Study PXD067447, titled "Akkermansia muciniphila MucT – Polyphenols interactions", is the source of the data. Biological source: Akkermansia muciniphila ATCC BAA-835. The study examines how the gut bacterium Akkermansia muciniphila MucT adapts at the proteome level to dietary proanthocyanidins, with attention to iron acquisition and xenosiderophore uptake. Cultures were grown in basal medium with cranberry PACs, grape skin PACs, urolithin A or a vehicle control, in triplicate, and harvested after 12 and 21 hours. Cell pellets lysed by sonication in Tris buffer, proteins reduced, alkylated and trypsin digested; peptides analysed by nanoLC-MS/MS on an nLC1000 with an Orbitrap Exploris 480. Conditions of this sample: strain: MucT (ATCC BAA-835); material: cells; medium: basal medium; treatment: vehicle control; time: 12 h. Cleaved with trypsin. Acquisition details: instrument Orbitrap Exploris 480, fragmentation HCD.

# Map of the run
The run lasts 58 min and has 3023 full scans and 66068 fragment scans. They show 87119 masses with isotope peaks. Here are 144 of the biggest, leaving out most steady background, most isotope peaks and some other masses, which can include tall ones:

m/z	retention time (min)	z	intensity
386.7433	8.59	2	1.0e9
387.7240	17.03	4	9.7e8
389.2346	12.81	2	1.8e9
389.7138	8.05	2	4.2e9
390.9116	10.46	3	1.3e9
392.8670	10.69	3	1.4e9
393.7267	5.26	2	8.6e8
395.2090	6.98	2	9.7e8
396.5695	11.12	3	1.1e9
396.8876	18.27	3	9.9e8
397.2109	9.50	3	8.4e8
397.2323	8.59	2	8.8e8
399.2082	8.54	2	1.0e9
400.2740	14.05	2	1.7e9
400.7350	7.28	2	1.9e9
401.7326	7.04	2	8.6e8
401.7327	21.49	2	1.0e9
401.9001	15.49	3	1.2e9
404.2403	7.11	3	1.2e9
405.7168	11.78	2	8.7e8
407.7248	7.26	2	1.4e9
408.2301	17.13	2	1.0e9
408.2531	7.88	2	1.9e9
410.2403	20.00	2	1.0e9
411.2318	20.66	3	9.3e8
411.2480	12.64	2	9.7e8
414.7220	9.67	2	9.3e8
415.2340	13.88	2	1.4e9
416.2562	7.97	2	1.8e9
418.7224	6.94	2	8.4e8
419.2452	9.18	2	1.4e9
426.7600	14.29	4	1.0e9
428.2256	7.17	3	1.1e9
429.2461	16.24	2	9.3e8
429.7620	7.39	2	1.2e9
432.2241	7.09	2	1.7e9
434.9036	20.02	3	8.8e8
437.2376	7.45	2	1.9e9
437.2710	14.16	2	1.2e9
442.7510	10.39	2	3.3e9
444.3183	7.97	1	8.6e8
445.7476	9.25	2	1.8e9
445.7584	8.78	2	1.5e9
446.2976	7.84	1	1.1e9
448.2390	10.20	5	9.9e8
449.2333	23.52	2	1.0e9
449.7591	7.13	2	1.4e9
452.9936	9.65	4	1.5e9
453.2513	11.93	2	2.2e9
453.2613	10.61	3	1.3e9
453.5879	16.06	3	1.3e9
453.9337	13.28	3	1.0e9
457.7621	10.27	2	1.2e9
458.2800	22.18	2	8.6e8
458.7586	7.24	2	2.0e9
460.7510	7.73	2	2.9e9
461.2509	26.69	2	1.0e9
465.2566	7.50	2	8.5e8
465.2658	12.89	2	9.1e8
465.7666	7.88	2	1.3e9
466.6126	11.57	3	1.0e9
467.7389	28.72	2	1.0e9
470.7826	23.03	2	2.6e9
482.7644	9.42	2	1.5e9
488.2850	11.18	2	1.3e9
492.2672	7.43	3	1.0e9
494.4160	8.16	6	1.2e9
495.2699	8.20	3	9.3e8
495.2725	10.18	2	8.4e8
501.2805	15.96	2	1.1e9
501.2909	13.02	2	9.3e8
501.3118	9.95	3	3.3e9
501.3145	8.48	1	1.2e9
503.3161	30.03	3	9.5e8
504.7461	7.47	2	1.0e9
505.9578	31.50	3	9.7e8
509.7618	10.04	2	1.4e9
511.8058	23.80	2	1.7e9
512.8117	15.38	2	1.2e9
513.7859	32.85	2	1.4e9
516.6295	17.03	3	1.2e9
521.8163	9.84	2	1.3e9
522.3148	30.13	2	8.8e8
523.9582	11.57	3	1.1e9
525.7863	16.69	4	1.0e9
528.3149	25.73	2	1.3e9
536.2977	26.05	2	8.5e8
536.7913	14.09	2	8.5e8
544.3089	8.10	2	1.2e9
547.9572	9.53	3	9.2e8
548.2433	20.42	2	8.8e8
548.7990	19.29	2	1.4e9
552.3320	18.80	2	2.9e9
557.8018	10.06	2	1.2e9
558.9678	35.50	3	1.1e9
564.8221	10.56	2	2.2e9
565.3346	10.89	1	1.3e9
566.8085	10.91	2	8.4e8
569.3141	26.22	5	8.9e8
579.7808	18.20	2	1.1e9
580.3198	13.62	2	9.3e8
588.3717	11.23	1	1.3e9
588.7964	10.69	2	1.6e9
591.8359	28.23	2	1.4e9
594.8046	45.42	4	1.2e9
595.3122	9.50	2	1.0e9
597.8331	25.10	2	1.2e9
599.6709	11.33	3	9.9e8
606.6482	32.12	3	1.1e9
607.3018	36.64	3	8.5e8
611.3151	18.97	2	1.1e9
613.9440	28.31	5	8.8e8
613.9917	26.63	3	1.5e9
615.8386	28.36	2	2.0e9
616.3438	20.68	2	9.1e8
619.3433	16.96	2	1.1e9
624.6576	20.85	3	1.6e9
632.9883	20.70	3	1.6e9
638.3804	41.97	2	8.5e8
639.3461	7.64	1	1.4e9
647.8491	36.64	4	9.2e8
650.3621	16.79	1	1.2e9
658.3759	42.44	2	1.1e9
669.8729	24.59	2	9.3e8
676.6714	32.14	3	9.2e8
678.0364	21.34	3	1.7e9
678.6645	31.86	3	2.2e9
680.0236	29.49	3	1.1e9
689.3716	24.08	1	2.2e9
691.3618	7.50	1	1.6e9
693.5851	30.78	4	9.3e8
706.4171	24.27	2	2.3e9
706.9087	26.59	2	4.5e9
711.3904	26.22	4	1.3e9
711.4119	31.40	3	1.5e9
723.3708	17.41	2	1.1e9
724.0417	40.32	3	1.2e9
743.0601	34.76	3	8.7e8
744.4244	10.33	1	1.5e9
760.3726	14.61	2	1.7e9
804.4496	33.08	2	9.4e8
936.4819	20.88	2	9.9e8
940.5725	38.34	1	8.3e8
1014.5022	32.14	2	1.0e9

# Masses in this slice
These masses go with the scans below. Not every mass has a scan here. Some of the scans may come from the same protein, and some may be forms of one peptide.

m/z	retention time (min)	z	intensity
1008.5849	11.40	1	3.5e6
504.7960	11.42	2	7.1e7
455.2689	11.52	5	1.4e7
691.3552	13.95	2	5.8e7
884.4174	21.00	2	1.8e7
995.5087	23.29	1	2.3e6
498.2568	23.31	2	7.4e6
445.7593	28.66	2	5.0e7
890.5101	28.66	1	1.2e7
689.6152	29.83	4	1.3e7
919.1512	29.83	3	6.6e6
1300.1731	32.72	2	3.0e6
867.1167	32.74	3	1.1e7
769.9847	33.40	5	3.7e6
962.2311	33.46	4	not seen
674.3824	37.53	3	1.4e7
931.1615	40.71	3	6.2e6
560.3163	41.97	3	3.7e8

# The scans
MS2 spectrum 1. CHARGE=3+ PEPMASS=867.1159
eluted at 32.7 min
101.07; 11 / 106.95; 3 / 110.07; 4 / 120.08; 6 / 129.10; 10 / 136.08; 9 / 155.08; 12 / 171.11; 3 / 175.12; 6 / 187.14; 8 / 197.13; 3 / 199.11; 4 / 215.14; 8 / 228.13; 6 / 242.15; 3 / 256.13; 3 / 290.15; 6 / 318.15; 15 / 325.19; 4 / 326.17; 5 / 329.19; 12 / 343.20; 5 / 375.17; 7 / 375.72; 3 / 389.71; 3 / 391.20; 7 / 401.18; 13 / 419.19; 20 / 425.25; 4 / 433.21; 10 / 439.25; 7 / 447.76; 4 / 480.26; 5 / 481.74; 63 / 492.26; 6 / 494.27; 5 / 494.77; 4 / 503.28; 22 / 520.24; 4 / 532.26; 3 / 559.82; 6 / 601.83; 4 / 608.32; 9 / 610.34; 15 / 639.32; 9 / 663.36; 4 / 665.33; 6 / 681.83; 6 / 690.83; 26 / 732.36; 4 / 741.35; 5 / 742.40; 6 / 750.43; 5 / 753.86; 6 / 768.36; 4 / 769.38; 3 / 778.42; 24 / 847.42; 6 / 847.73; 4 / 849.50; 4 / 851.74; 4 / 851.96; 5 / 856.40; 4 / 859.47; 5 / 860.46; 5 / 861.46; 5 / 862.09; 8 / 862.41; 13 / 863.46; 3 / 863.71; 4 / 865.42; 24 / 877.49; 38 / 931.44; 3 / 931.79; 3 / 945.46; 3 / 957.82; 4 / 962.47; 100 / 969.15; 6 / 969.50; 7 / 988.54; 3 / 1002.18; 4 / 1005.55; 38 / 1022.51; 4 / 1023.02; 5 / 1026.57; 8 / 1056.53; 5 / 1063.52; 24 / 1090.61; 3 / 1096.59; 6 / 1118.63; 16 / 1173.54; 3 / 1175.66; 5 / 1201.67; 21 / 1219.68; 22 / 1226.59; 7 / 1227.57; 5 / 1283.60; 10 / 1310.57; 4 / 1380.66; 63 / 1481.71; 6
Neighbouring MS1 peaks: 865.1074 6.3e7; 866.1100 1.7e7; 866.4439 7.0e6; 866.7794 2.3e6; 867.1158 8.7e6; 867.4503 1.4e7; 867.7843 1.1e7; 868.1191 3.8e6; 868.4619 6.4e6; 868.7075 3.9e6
Identified fragments:
y1 +R 175.12
y3 +PG 329.19
y4 +Y 492.26
y5 +F 639.32
y6 +E 768.36
y7 +P 865.42
y7++ 433.21
y8 +P 962.47
y8++ 481.74
y9 +T 1063.52
y9++ 532.26
y10 +Y 1226.59
y11 +G 1283.60
y12 +P 1380.66
y12++ 690.83
y13 +T 1481.71
y13++ 741.35
b2 +TL 215.14
b3 +Q 343.20
b4 +H 480.26
b5 +Q 608.32
b6 +G 665.33
b7 +L 778.42
b7++ 389.71
b8 +V 877.49
b8++ 439.25
b9 +Q 1005.55
b9++ 503.28
b10 +I 1118.63
b10++ 559.82
b11 +T 1219.68
b11++ 610.34
y7-H2O 847.42
y12-H2O++ 681.83
b2-H2O 197.13
b3-H2O 325.19
b3-NH3 326.17
b8-H2O 859.47
b8-NH3 860.46
b9-H2O++ 494.27
b9-NH3++ 494.77
b11-H2O 1201.67
b11-NH3++ 601.83
a2 187.14
a7 750.43
PG internal 155.08
GL internal 171.11
TP internal 199.11
VQ internal 228.13
LQ internal 242.15
TPG internal 256.13
PGY internal 318.15
TPGY internal 419.19
immonium Q 101.07
immonium H 110.07
immonium F 120.08
immonium Y 136.08
Possible peptides: {"TLQHQGLVQITPGYTPPEFYPGR": "99%"}

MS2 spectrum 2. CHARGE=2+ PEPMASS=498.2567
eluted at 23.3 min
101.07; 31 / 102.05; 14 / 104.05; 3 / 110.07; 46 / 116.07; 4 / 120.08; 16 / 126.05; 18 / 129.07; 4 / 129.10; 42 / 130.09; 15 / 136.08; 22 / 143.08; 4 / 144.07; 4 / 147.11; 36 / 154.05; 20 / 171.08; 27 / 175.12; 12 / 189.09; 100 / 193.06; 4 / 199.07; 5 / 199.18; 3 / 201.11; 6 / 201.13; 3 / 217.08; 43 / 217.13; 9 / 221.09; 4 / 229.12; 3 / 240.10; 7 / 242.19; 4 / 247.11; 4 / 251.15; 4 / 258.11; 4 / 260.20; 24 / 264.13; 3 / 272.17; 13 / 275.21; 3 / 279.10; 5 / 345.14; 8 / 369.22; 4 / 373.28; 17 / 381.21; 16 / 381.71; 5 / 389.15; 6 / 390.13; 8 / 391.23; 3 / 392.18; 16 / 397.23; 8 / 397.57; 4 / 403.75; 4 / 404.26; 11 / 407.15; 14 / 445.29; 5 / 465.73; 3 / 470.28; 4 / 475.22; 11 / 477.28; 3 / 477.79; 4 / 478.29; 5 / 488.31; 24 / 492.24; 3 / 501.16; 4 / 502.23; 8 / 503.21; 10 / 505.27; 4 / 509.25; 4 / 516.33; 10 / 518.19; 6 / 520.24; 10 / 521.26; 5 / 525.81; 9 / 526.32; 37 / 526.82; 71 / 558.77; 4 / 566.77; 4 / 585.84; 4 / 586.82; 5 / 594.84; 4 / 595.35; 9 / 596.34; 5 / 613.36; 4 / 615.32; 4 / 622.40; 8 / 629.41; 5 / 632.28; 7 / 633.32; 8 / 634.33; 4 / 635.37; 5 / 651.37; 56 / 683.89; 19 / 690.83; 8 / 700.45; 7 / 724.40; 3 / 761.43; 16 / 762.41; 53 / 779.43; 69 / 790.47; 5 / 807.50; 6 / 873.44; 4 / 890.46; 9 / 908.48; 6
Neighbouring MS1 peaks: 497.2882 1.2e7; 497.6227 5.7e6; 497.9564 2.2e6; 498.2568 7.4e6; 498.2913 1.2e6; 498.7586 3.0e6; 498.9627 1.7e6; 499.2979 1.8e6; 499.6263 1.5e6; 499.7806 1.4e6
Identified fragments:
y1 +K 147.11
y2 +L 260.20
y3 +L 373.28
y4 +D 488.31
y5 +Y 651.37
y6 +Q 779.43
y7 +E 908.48
b2 +SE 217.08
b3 +Q 345.14
y1-H2O 129.10
y1-NH3 130.09
y2-H2O 242.19
y6-NH3 762.41
y6-H2O++ 381.21
y7-H2O 890.46
b2-H2O 199.07
a2 189.09
DL-CO internal 201.13
DL internal 229.12
EQ-H2O internal 240.10
EQ internal 258.11
YD internal 279.10
YDL internal 392.18
QYD internal 407.15
YDLL internal 505.27
QYDL internal 520.24
immonium Q 101.07
immonium E 102.05
immonium Y 136.08
Possible peptides: {"SEQYDLLK": "99%"}

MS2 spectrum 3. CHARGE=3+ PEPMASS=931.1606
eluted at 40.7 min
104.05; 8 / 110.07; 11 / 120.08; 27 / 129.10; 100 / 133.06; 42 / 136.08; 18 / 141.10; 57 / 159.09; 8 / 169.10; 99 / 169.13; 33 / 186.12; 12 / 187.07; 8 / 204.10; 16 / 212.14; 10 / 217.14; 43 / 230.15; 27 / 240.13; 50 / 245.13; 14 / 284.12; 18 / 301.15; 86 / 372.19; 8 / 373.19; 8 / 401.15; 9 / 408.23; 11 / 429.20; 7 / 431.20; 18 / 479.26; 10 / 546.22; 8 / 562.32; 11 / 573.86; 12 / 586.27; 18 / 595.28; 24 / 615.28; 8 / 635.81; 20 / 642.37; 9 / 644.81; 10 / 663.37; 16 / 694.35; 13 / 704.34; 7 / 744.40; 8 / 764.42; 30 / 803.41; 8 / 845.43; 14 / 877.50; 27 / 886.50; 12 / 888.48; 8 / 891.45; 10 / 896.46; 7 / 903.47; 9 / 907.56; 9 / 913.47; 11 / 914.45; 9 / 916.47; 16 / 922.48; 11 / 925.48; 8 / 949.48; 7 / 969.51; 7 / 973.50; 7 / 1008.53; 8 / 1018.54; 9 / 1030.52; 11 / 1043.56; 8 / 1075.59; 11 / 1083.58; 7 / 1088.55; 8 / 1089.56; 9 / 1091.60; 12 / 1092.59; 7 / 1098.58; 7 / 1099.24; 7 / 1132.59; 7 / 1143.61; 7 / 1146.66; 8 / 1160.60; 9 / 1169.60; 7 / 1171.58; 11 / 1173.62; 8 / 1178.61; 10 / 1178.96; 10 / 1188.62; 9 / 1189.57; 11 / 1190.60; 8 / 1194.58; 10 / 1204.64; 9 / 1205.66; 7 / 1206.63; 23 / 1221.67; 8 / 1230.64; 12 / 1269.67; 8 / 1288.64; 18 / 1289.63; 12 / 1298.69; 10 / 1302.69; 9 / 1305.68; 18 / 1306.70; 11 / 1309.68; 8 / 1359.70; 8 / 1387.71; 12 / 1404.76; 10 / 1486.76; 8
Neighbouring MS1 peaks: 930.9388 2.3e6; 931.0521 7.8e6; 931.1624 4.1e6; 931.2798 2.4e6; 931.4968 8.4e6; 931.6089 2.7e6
Identified fragments:
y6 562.32
y7 +T 663.37
y8 +T 764.42
y9 +I 877.50
y11 +DV 1091.60
y12 +D 1206.63
y13 +V 1305.68
y14 +V 1404.76
b7 845.43
b8 +A 916.47
b9 +G 973.50
b11 +DT 1189.57
b11++ 595.28
b12 +V 1288.64
b12++ 644.81
b13 +V 1387.71
b13++ 694.35
b14 +V 1486.76
y1-H2O 129.10
y12-H2O 1188.62
y26-NH3++ 1309.68
b11-H2O++ 586.27
b12-H2O++ 635.81
b18-NH3++ 949.48
a13 1359.70
precursor-NH3+++ 925.48
VVDD internal 429.20
immonium F 120.08
Possible peptides: {"RIEGNFQAGDTVVVVDDVITTGGSTLK": "99%"}

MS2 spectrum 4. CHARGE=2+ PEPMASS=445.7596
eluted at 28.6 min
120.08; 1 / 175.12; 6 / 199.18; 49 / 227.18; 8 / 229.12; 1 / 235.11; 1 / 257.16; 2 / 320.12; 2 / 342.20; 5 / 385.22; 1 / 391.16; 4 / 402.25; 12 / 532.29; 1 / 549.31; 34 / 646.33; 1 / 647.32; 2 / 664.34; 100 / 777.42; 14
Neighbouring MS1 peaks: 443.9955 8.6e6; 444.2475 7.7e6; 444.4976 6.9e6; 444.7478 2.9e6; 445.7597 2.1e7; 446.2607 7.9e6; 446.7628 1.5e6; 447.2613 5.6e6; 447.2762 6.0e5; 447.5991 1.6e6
Identified fragments:
y1 +R 175.12
y4 +GAV 402.25
y5 +F 549.31
y6 +D 664.34
y7 +I 777.42
b2 +LI 227.18
b3 +D 342.20
y2-NH3 257.16
y4-NH3 385.22
y5-NH3 532.29
y6-H2O 646.33
y6-NH3 647.32
a2 199.18
ID internal 229.12
DFG internal 320.12
DFGA internal 391.16
immonium F 120.08
Possible peptides: {"LIDFGAVR": "99%"}

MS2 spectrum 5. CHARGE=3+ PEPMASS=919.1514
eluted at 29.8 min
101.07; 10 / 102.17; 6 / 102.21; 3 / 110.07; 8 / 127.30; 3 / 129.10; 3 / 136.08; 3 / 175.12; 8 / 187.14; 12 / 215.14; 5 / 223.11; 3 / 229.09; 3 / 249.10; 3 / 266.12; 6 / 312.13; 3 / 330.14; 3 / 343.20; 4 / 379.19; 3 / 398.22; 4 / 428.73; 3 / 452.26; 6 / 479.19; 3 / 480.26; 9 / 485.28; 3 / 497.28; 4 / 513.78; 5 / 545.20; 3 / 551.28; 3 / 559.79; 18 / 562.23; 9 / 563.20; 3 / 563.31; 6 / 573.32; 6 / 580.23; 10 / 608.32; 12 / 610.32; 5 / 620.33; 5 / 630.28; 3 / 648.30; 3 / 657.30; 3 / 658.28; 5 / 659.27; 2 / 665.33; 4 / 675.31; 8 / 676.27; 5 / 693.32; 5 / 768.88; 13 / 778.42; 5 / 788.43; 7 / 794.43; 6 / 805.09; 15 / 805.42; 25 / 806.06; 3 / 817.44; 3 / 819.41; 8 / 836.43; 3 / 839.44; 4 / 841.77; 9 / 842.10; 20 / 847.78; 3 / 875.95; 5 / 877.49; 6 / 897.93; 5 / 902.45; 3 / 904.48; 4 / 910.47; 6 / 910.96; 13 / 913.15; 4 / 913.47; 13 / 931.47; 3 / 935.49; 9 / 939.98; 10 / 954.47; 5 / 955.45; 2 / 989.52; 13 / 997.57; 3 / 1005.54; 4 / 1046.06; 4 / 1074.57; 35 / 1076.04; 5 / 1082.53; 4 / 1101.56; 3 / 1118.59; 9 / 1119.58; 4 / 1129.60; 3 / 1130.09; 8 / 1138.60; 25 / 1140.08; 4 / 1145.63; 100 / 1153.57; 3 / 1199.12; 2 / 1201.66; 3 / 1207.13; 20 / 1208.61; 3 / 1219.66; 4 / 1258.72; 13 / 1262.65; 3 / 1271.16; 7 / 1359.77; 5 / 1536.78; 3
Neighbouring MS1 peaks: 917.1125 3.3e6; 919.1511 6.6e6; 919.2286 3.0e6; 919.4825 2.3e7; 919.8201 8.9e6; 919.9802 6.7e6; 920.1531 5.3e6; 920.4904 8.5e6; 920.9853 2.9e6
Against scan 1, this peptide measures about 156.11 Da heavier. Recurring here: that scan's b3, b4, b5, b6, b7, b8, b9 and y1. Moved by the same mass, divided by the ion's charge: that scan's y8++ to 559.79 (y9++ here), y9++ to 610.32 (y10++ here), y12++ to 768.88 (y13++ here), y13++ to 819.41 (y14++ here).
Identified fragments:
y1 +R 175.12
y6++ 398.22
y9++ +PPE 559.79
y10++ +T 610.32
y13++ +PGY 768.88
y14++ +T 819.41
y15++ +I 875.95
y16++ +Q 939.98
y17++ +V 989.52
y18++ +L 1046.06
y19++ +G 1074.57
y20++ +Q 1138.60
y21++ +H 1207.13
y22++ +Q 1271.16
y22+++ 847.78
b2 +TL 215.14
b3 +Q 343.20
b4 +H 480.26
b5 +Q 608.32
b6 +G 665.33
b7 +L 778.42
b8 +V 877.49
b9 +Q 1005.54
y9-NH3 1101.56
y9-NH3++ 551.28
y16-NH3++ 931.47
y20-H2O++ 1129.60
y20-NH3++ 1130.09
y22-NH3++ 1262.65
b11-H2O 1201.66
a2 187.14
a4 452.26
precursor-H2O+++ 913.15
precursor-NH3+++ 913.47
QH internal 266.12
immonium Q 101.07
immonium H 110.07
immonium Y 136.08
Possible peptides: {"TLQHQGLVQITPGYTPPEFYPGRR": "99%"}

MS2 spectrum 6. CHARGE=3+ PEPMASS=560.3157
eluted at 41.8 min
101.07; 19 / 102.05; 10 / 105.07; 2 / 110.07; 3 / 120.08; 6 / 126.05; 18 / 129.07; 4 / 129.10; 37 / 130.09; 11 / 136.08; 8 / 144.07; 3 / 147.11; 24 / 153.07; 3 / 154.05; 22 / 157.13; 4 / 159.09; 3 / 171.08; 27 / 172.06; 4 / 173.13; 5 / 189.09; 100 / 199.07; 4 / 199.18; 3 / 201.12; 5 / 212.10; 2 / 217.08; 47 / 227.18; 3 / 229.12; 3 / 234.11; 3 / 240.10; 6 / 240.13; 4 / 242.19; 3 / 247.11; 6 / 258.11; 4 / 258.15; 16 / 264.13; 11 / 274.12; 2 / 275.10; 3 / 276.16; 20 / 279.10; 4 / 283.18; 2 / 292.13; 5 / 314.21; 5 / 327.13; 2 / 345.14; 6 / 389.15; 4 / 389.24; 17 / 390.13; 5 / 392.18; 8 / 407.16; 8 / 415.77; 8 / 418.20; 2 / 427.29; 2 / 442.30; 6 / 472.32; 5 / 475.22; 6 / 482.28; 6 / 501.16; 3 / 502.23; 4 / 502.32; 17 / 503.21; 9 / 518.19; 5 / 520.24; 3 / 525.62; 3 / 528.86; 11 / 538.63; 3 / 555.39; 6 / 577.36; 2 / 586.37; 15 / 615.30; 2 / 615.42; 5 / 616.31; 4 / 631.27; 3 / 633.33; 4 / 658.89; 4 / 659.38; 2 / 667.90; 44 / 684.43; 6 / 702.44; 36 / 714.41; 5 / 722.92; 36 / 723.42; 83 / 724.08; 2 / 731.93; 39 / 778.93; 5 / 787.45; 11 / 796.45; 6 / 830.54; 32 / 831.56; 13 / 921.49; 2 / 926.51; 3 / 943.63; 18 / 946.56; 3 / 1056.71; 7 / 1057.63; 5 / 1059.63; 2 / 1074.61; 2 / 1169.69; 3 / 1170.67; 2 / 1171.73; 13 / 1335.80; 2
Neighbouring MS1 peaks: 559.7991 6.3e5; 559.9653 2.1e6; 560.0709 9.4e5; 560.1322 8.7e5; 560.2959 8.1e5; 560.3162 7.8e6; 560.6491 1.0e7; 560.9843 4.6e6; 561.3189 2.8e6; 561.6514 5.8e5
Compared with scan 2, the neutral mass is about 683.43 Da heavier. The peaks in common include that scan's b2, b3 and y1. Shifted by that mass: that scan's y2 to 943.63 (y8 here), y3 to 1056.71 (y9 here), y4 to 1171.73 (y10 here).
Identified fragments:
y1 +K 147.11
y2 +E 276.16
y3 +L 389.24
y4 +L 502.32
y6 +SI 702.44
y7 +K 830.54
y7++ 415.77
y8 +L 943.63
y9 +L 1056.71
y9++ 528.86
y10 +D 1171.73
y10++ 586.37
y11++ +Y 667.90
y12++ +Q 731.93
y13++ +E 796.45
b2 +SE 217.08
b3 +Q 345.14
y1-H2O 129.10
y1-NH3 130.09
y2-H2O 258.15
y6-H2O 684.43
y10-H2O++ 577.36
y11-H2O++ 658.89
y11-NH3++ 659.38
y12-H2O++ 722.92
y12-NH3++ 723.42
y13-H2O++ 787.45
b2-H2O 199.07
b3-H2O 327.13
a2 189.09
SI-CO internal 173.13
LL-CO internal 199.18
SI internal 201.12
LL internal 227.18
DL internal 229.12
EQ-H2O internal 240.10
LK internal 242.19
EQ internal 258.11
QY-CO internal 264.13
YD internal 279.10
QY internal 292.13
SIL internal 314.21
YDL internal 392.18
QYD internal 407.16
SILL internal 427.29
LLKS internal 442.30
QYDL internal 520.24
immonium Q 101.07
immonium E 102.05
immonium Y 136.08
Possible peptides: {"SEQYDLLKSILLEK": "99%"}

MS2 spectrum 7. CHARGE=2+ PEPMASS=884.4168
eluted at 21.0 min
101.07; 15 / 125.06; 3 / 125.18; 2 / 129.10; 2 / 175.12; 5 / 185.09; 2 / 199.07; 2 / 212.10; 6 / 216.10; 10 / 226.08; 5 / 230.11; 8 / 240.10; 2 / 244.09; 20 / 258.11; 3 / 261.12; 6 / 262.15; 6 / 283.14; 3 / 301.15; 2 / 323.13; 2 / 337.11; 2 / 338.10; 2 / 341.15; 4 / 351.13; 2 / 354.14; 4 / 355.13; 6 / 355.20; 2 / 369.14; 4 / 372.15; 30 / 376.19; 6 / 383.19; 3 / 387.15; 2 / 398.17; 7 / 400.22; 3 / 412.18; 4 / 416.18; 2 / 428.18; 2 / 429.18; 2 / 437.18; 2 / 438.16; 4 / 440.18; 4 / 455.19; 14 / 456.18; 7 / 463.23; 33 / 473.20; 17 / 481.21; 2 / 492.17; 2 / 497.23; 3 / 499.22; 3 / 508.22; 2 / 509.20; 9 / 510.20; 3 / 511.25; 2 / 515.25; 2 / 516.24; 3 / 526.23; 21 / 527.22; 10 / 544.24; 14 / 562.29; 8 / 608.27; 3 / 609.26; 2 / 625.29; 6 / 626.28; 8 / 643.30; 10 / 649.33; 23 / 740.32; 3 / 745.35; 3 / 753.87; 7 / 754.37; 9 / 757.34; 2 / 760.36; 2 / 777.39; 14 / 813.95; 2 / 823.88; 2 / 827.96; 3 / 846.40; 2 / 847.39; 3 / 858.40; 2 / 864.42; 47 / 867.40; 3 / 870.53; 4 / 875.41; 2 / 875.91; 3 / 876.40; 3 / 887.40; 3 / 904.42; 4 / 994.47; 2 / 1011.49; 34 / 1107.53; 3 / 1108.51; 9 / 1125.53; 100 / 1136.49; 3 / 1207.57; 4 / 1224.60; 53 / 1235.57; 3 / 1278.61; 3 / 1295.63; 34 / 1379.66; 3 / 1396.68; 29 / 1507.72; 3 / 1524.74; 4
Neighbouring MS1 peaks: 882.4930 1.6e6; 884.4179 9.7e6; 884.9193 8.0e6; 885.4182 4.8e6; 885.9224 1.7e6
Identified fragments:
y1 +R 175.12
y2 +S 262.15
y3 +N 376.19
y4 +S 463.23
y5 +V 562.29
y6 +S 649.33
y7 +Q 777.39
y8 +S 864.42
y9 +F 1011.49
y10 +N 1125.53
y11 +V 1224.60
y12 +A 1295.63
y13 +T 1396.68
y14 +Q 1524.74
b2 +NE 244.09
b3 +Q 372.15
b4 +T 473.20
b5 +A 544.24
b6 +V 643.30
b7 +N 757.34
b8 +F 904.42
y7-NH3 760.36
y8-NH3 847.39
y9-NH3 994.47
y10-NH3 1108.51
y11-NH3 1207.57
y12-NH3 1278.61
y13-NH3 1379.66
y14-NH3 1507.72
y14-H2O++ 753.87
y14-NH3++ 754.37
b2-H2O 226.08
b3-H2O 354.14
b3-NH3 355.13
b4-H2O 455.19
b5-H2O 526.23
b6-H2O 625.29
b6-NH3 626.28
b7-NH3 740.32
b8-NH3 887.40
a2 216.10
a5 516.24
precursor-H2O++ 875.41
QT-H2O internal 212.10
QT internal 230.11
EQ-H2O internal 240.10
EQ internal 258.11
QTA-H2O internal 283.14
QTA internal 301.15
QTAV internal 400.22
immonium Q 101.07
precursor-H2O++ M+1 875.91
Possible peptides: {"NEQTAVNFSQSVSNSR": "99%"}

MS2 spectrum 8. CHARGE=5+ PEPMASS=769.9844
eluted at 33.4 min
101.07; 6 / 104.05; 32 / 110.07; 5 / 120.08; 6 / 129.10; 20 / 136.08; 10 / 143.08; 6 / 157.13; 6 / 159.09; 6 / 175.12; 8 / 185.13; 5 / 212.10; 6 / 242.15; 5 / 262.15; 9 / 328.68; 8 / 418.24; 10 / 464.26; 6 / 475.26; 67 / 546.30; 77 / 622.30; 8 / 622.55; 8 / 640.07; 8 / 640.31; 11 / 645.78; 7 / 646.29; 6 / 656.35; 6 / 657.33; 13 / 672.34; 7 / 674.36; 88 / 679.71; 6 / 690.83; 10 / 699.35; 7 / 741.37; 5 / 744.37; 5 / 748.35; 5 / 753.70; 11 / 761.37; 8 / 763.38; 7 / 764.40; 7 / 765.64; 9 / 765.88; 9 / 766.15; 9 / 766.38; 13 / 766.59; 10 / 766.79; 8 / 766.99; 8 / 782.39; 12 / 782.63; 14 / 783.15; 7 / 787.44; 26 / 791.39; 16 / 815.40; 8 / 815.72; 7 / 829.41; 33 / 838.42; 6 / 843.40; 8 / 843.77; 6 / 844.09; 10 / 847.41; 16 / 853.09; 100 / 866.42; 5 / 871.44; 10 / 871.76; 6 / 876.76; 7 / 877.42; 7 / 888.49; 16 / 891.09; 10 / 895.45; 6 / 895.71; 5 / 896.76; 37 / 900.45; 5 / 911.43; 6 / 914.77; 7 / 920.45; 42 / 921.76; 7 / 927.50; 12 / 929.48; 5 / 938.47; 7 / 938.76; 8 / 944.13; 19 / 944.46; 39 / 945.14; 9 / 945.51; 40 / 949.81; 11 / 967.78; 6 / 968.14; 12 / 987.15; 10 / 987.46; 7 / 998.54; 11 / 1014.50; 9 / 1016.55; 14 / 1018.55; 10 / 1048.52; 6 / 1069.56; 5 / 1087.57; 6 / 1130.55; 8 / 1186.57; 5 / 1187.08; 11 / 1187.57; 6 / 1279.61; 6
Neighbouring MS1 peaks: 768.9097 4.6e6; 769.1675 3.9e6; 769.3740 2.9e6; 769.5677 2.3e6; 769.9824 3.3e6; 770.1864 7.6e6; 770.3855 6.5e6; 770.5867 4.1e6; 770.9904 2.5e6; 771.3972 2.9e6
Identified fragments:
y1 +R 175.12
y2 +S 262.15
y4 +GV 418.24
y5 +G 475.26
y6 +A 546.30
y7 +Q 674.36
y8 +L 787.44
y9 +T 888.49
y10 +G 945.51
y11 +A 1016.55
y12 +A 1087.57
b2 +AL 185.13
b13++ 741.37
b18++ 1048.52
b18+++ 699.35
b19+++ +Y 753.70
b20++ +I 1186.57
b20+++ 791.39
b21+++ +N 829.41
b22+++ +A 853.09
b23+++ +M 896.76
b24+++ +A 920.45
b25+++ +A 944.13
y7-H2O 656.35
y7-NH3 657.33
y7-H2O++ 328.68
y10-H2O 927.50
y10-H2O++ 464.26
y11-H2O 998.54
y12-H2O 1069.56
y15-NH3++ 672.34
a2 157.13
precursor-H2O^5 766.38
AA internal 143.08
LQ internal 242.15
immonium Q 101.07
immonium M 104.05
immonium H 110.07
immonium F 120.08
immonium Y 136.08
immonium W 159.09
b25+++ M+1 944.46
b20++ M+1 1187.08
Possible peptides: {"ALSPDERNRFHSAKAWNDYINAMAAAGTLQAGGVSR": "99%"}

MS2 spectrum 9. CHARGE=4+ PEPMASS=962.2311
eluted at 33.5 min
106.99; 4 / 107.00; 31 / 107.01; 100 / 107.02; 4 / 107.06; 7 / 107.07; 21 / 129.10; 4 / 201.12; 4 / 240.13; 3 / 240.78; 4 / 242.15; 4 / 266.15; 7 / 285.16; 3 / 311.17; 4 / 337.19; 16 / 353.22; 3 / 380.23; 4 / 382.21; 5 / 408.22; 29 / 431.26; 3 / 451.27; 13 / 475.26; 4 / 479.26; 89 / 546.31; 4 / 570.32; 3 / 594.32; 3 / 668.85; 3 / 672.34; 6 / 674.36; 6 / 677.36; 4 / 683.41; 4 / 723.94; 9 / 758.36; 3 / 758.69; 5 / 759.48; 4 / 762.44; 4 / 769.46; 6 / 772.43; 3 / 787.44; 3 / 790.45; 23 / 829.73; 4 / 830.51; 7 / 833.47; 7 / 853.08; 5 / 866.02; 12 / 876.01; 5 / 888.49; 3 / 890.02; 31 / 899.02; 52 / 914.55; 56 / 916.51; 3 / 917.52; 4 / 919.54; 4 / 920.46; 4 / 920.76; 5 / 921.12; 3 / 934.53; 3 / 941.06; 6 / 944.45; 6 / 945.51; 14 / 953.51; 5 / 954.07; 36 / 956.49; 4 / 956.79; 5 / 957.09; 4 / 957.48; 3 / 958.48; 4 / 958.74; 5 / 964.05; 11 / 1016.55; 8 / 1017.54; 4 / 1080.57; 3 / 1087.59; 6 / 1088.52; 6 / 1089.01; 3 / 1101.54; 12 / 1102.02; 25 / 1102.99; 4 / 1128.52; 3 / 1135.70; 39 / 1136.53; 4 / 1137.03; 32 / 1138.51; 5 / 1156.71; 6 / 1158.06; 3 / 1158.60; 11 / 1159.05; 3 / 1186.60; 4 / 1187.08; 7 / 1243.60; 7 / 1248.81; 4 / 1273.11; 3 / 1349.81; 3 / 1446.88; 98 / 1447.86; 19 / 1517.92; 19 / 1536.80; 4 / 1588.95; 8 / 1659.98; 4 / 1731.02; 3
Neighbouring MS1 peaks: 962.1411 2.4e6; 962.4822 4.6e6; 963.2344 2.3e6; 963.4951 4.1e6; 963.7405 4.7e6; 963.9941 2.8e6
The same neutral mass as scan 8, at another charge and at about the same time. Recurring here: that scan's y5, y6, y7, y8, y9, y10, y11 and y12.
Identified fragments:
y5 475.26
y6 +A 546.31
y7 +Q 674.36
y8 +L 787.44
y9 +T 888.49
y10 +G 945.51
y11 +A 1016.55
y12 +A 1087.59
b10 1186.60
b21++ 1243.60
b22+++ +A 853.08
y15-NH3++ 672.34
a10 1158.60
Possible peptides: {"ALSPDERNRFHSAKAWNDYINAMAAAGTLQAGGVSR": "90%"}

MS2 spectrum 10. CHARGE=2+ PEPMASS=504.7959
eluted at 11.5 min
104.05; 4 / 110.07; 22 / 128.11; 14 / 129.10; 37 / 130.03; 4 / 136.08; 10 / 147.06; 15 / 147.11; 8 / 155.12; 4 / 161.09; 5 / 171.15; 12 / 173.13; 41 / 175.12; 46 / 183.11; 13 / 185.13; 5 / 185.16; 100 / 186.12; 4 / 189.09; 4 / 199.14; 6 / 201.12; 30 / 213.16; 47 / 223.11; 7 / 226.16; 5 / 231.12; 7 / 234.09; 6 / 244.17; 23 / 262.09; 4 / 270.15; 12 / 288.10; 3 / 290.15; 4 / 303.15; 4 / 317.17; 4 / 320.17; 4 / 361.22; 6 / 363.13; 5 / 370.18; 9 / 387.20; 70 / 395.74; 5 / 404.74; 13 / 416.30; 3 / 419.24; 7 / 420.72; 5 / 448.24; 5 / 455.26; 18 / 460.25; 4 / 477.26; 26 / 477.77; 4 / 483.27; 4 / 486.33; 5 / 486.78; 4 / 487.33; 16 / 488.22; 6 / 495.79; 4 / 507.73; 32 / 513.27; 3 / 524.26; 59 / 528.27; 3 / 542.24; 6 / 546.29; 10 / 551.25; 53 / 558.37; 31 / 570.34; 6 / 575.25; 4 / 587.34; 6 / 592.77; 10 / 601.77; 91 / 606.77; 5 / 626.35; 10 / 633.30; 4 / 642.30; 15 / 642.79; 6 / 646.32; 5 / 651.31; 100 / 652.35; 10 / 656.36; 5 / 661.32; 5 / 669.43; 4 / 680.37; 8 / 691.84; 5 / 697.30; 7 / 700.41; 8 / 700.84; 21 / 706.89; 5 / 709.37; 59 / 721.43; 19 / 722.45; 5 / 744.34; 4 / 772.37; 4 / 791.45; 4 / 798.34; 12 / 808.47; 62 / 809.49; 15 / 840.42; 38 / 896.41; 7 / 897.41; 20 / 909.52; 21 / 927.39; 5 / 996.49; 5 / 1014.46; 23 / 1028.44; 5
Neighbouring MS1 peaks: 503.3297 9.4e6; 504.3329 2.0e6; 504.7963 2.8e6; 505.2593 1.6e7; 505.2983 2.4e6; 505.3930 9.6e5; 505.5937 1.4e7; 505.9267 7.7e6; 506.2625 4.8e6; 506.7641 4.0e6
Identified fragments:
y1 +K 147.11
y3 +LR 416.30
y4 +A 487.33
y5 +A 558.37
y6 +Y 721.43
y6++ 361.22
y7 +S 808.47
y7++ 404.74
y8 +T 909.52
y8++ 455.26
b2 +VT 201.12
y1-H2O 129.10
y7-NH3 791.45
y7-H2O++ 395.74
b2-H2O 183.11
b3-H2O 270.15
a2 173.13
precursor-H2O++ 495.79
immonium Y 136.08
Possible peptides: {"VTSYAALRK": "99%"}

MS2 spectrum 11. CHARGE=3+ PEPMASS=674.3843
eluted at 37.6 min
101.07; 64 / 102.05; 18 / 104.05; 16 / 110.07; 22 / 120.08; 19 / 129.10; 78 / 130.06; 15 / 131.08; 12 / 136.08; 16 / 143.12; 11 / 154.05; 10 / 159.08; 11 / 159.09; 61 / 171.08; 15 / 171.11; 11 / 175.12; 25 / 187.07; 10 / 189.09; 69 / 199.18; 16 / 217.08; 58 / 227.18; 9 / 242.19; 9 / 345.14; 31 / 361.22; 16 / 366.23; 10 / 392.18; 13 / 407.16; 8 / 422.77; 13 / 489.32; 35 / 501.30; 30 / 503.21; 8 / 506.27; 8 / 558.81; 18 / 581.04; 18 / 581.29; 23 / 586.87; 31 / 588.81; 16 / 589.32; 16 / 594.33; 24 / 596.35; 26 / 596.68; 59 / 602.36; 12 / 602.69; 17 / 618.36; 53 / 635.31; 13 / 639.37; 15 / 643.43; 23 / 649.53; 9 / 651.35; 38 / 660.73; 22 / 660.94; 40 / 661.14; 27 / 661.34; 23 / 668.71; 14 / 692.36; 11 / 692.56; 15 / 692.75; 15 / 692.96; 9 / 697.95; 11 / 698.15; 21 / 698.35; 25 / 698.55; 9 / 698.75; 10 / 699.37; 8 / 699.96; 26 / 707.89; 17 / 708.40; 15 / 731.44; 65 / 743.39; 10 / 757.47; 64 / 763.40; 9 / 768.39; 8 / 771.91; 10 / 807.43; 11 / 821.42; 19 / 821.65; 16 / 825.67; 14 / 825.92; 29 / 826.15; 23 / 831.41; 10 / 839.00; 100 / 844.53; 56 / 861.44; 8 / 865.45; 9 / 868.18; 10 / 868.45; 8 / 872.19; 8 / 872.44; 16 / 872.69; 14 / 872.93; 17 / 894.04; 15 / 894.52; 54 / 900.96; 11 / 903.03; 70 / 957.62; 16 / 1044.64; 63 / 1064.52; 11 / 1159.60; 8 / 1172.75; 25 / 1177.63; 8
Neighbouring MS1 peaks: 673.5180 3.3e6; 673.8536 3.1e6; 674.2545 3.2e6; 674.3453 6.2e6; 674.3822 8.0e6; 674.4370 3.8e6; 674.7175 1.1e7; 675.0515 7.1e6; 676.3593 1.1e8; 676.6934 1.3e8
Against scan 6, this peptide measures about 342.21 Da heavier. Recurring here: scan 6's b2 and b3. Shifted by that mass: scan 6's y1 to 489.32 (y4 here), y2 to 618.36 (y5 here), y3 to 731.44 (y6 here), y4 to 844.53 (y7 here), y6 to 1044.64 (y9 here).
Identified fragments:
y1 +R 175.12
y3 +SV 361.22
y4 +K 489.32
y5 +E 618.36
y6 +L 731.44
y6++ 366.23
y7 +L 844.53
y7++ 422.77
y8 +I 957.62
y9 +S 1044.64
y10 +K 1172.75
y10++ 586.87
y12++ +LL 699.96
y13++ +D 757.47
y14++ +Y 839.00
y15++ +Q 903.03
y15+++ 602.36
b2 +SE 217.08
b3 +Q 345.14
b9 1064.52
b10 +I 1177.63
b10++ 589.32
y15-H2O++ 894.04
y15-NH3++ 894.52
b10-H2O 1159.60
a2 189.09
precursor-NH3+++ 668.71
LL-CO internal 199.18
LL internal 227.18
LK internal 242.19
QYD internal 407.16
immonium Q 101.07
immonium E 102.05
immonium Y 136.08
y15+++ M+1 602.69
Possible peptides: {"SEQYDLLKSILLEKSVR": "99%"}

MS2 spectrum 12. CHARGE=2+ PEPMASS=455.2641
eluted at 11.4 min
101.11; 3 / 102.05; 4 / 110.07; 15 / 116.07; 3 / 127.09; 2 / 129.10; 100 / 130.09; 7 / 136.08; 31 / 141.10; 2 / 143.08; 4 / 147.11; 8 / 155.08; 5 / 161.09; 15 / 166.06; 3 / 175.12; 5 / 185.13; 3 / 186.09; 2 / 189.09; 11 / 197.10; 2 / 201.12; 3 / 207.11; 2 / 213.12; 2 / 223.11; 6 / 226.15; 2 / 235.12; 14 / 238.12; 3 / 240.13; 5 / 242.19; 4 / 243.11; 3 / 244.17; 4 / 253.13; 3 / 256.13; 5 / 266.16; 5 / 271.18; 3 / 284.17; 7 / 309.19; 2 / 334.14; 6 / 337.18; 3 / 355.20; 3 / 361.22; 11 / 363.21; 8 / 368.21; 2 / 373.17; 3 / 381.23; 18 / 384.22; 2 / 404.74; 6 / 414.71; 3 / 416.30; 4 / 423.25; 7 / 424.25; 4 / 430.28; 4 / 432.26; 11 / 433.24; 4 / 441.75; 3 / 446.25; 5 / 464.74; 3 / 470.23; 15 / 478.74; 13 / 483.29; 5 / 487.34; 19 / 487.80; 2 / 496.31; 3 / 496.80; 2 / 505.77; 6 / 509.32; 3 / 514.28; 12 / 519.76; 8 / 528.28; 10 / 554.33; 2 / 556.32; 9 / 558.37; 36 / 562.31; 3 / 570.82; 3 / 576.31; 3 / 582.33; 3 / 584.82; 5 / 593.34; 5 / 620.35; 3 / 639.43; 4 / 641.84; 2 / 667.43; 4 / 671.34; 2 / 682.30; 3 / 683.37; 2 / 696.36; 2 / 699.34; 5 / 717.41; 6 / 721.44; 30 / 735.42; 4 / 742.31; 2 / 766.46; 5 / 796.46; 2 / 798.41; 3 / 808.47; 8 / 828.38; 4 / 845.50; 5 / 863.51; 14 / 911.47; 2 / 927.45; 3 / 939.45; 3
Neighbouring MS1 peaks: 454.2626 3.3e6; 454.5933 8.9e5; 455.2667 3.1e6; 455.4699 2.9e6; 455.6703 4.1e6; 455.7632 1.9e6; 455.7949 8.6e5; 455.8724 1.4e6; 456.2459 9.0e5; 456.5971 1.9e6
Against scan 10, the neutral mass is about 99.06 Da lighter. The peaks in common include scan 10's y1, y3, y4, y5, y6, y6++, y7 and y7++.
Identified fragments:
y1 +K 147.11
y3 +LR 416.30
y4 +A 487.34
y5 +A 558.37
y6 +Y 721.44
y6++ 361.22
y7 +S 808.47
y7++ 404.74
b2 +TS 189.09
y1-H2O 129.10
y1-NH3 130.09
y5-NH3++ 271.18
b3-H2O 334.14
a2 161.09
immonium K 101.11
immonium Y 136.08
Possible peptides: {"TSYAALRK": "99%"}

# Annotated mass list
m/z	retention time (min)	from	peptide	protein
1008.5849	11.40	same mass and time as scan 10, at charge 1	VTSYAALRK	Serine/threonine protein kinase (B2UP34)
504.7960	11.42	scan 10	VTSYAALRK	Serine/threonine protein kinase (B2UP34)
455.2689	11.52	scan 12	TSYAALRK	Serine/threonine protein kinase (B2UP34)
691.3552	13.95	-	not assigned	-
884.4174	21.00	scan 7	NEQTAVNFSQSVSNSR	Serine/threonine protein kinase (B2UP34)
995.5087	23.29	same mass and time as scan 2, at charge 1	SEQYDLLK	pyrE
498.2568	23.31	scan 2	SEQYDLLK	pyrE
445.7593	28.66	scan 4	LIDFGAVR	Serine/threonine protein kinase (B2UP34)
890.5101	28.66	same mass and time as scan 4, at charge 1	LIDFGAVR	Serine/threonine protein kinase (B2UP34)
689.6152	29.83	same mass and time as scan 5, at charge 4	TLQHQGLVQITPGYTPPEFYPGRR	Serine/threonine protein kinase (B2UP34)
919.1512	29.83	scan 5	TLQHQGLVQITPGYTPPEFYPGRR	Serine/threonine protein kinase (B2UP34)
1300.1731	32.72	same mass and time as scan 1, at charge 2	TLQHQGLVQITPGYTPPEFYPGR	Serine/threonine protein kinase (B2UP34)
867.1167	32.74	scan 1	TLQHQGLVQITPGYTPPEFYPGR	Serine/threonine protein kinase (B2UP34)
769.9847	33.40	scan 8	ALSPDERNRFHSAKAWNDYINAMAAAGTLQAGGVSR	Serine/threonine protein kinase (B2UP34)
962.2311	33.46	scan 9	ALSPDERNRFHSAKAWNDYINAMAAAGTLQAGGVSR	Serine/threonine protein kinase (B2UP34)
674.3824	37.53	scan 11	SEQYDLLKSILLEKSVR	pyrE
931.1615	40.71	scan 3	RIEGNFQAGDTVVVVDDVITTGGSTLK	pyrE
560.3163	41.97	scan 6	SEQYDLLKSILLEK	pyrE

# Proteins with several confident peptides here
- Scans 1, 4, 5, 7, 8, 9, 10 and 12: 7 peptides of Serine/threonine protein kinase (Amuc_1994, B2UP34). These scans cover residues 70-85, 182-189, 192-215, 255-263 and 276-311 of its 349 residues.
- Scans 2, 3, 6 and 11: 4 peptides of Orotate phosphoribosyltransferase (pyrE, B2UPP1). These scans cover residues 2-18 and 115-141 of its 189 residues.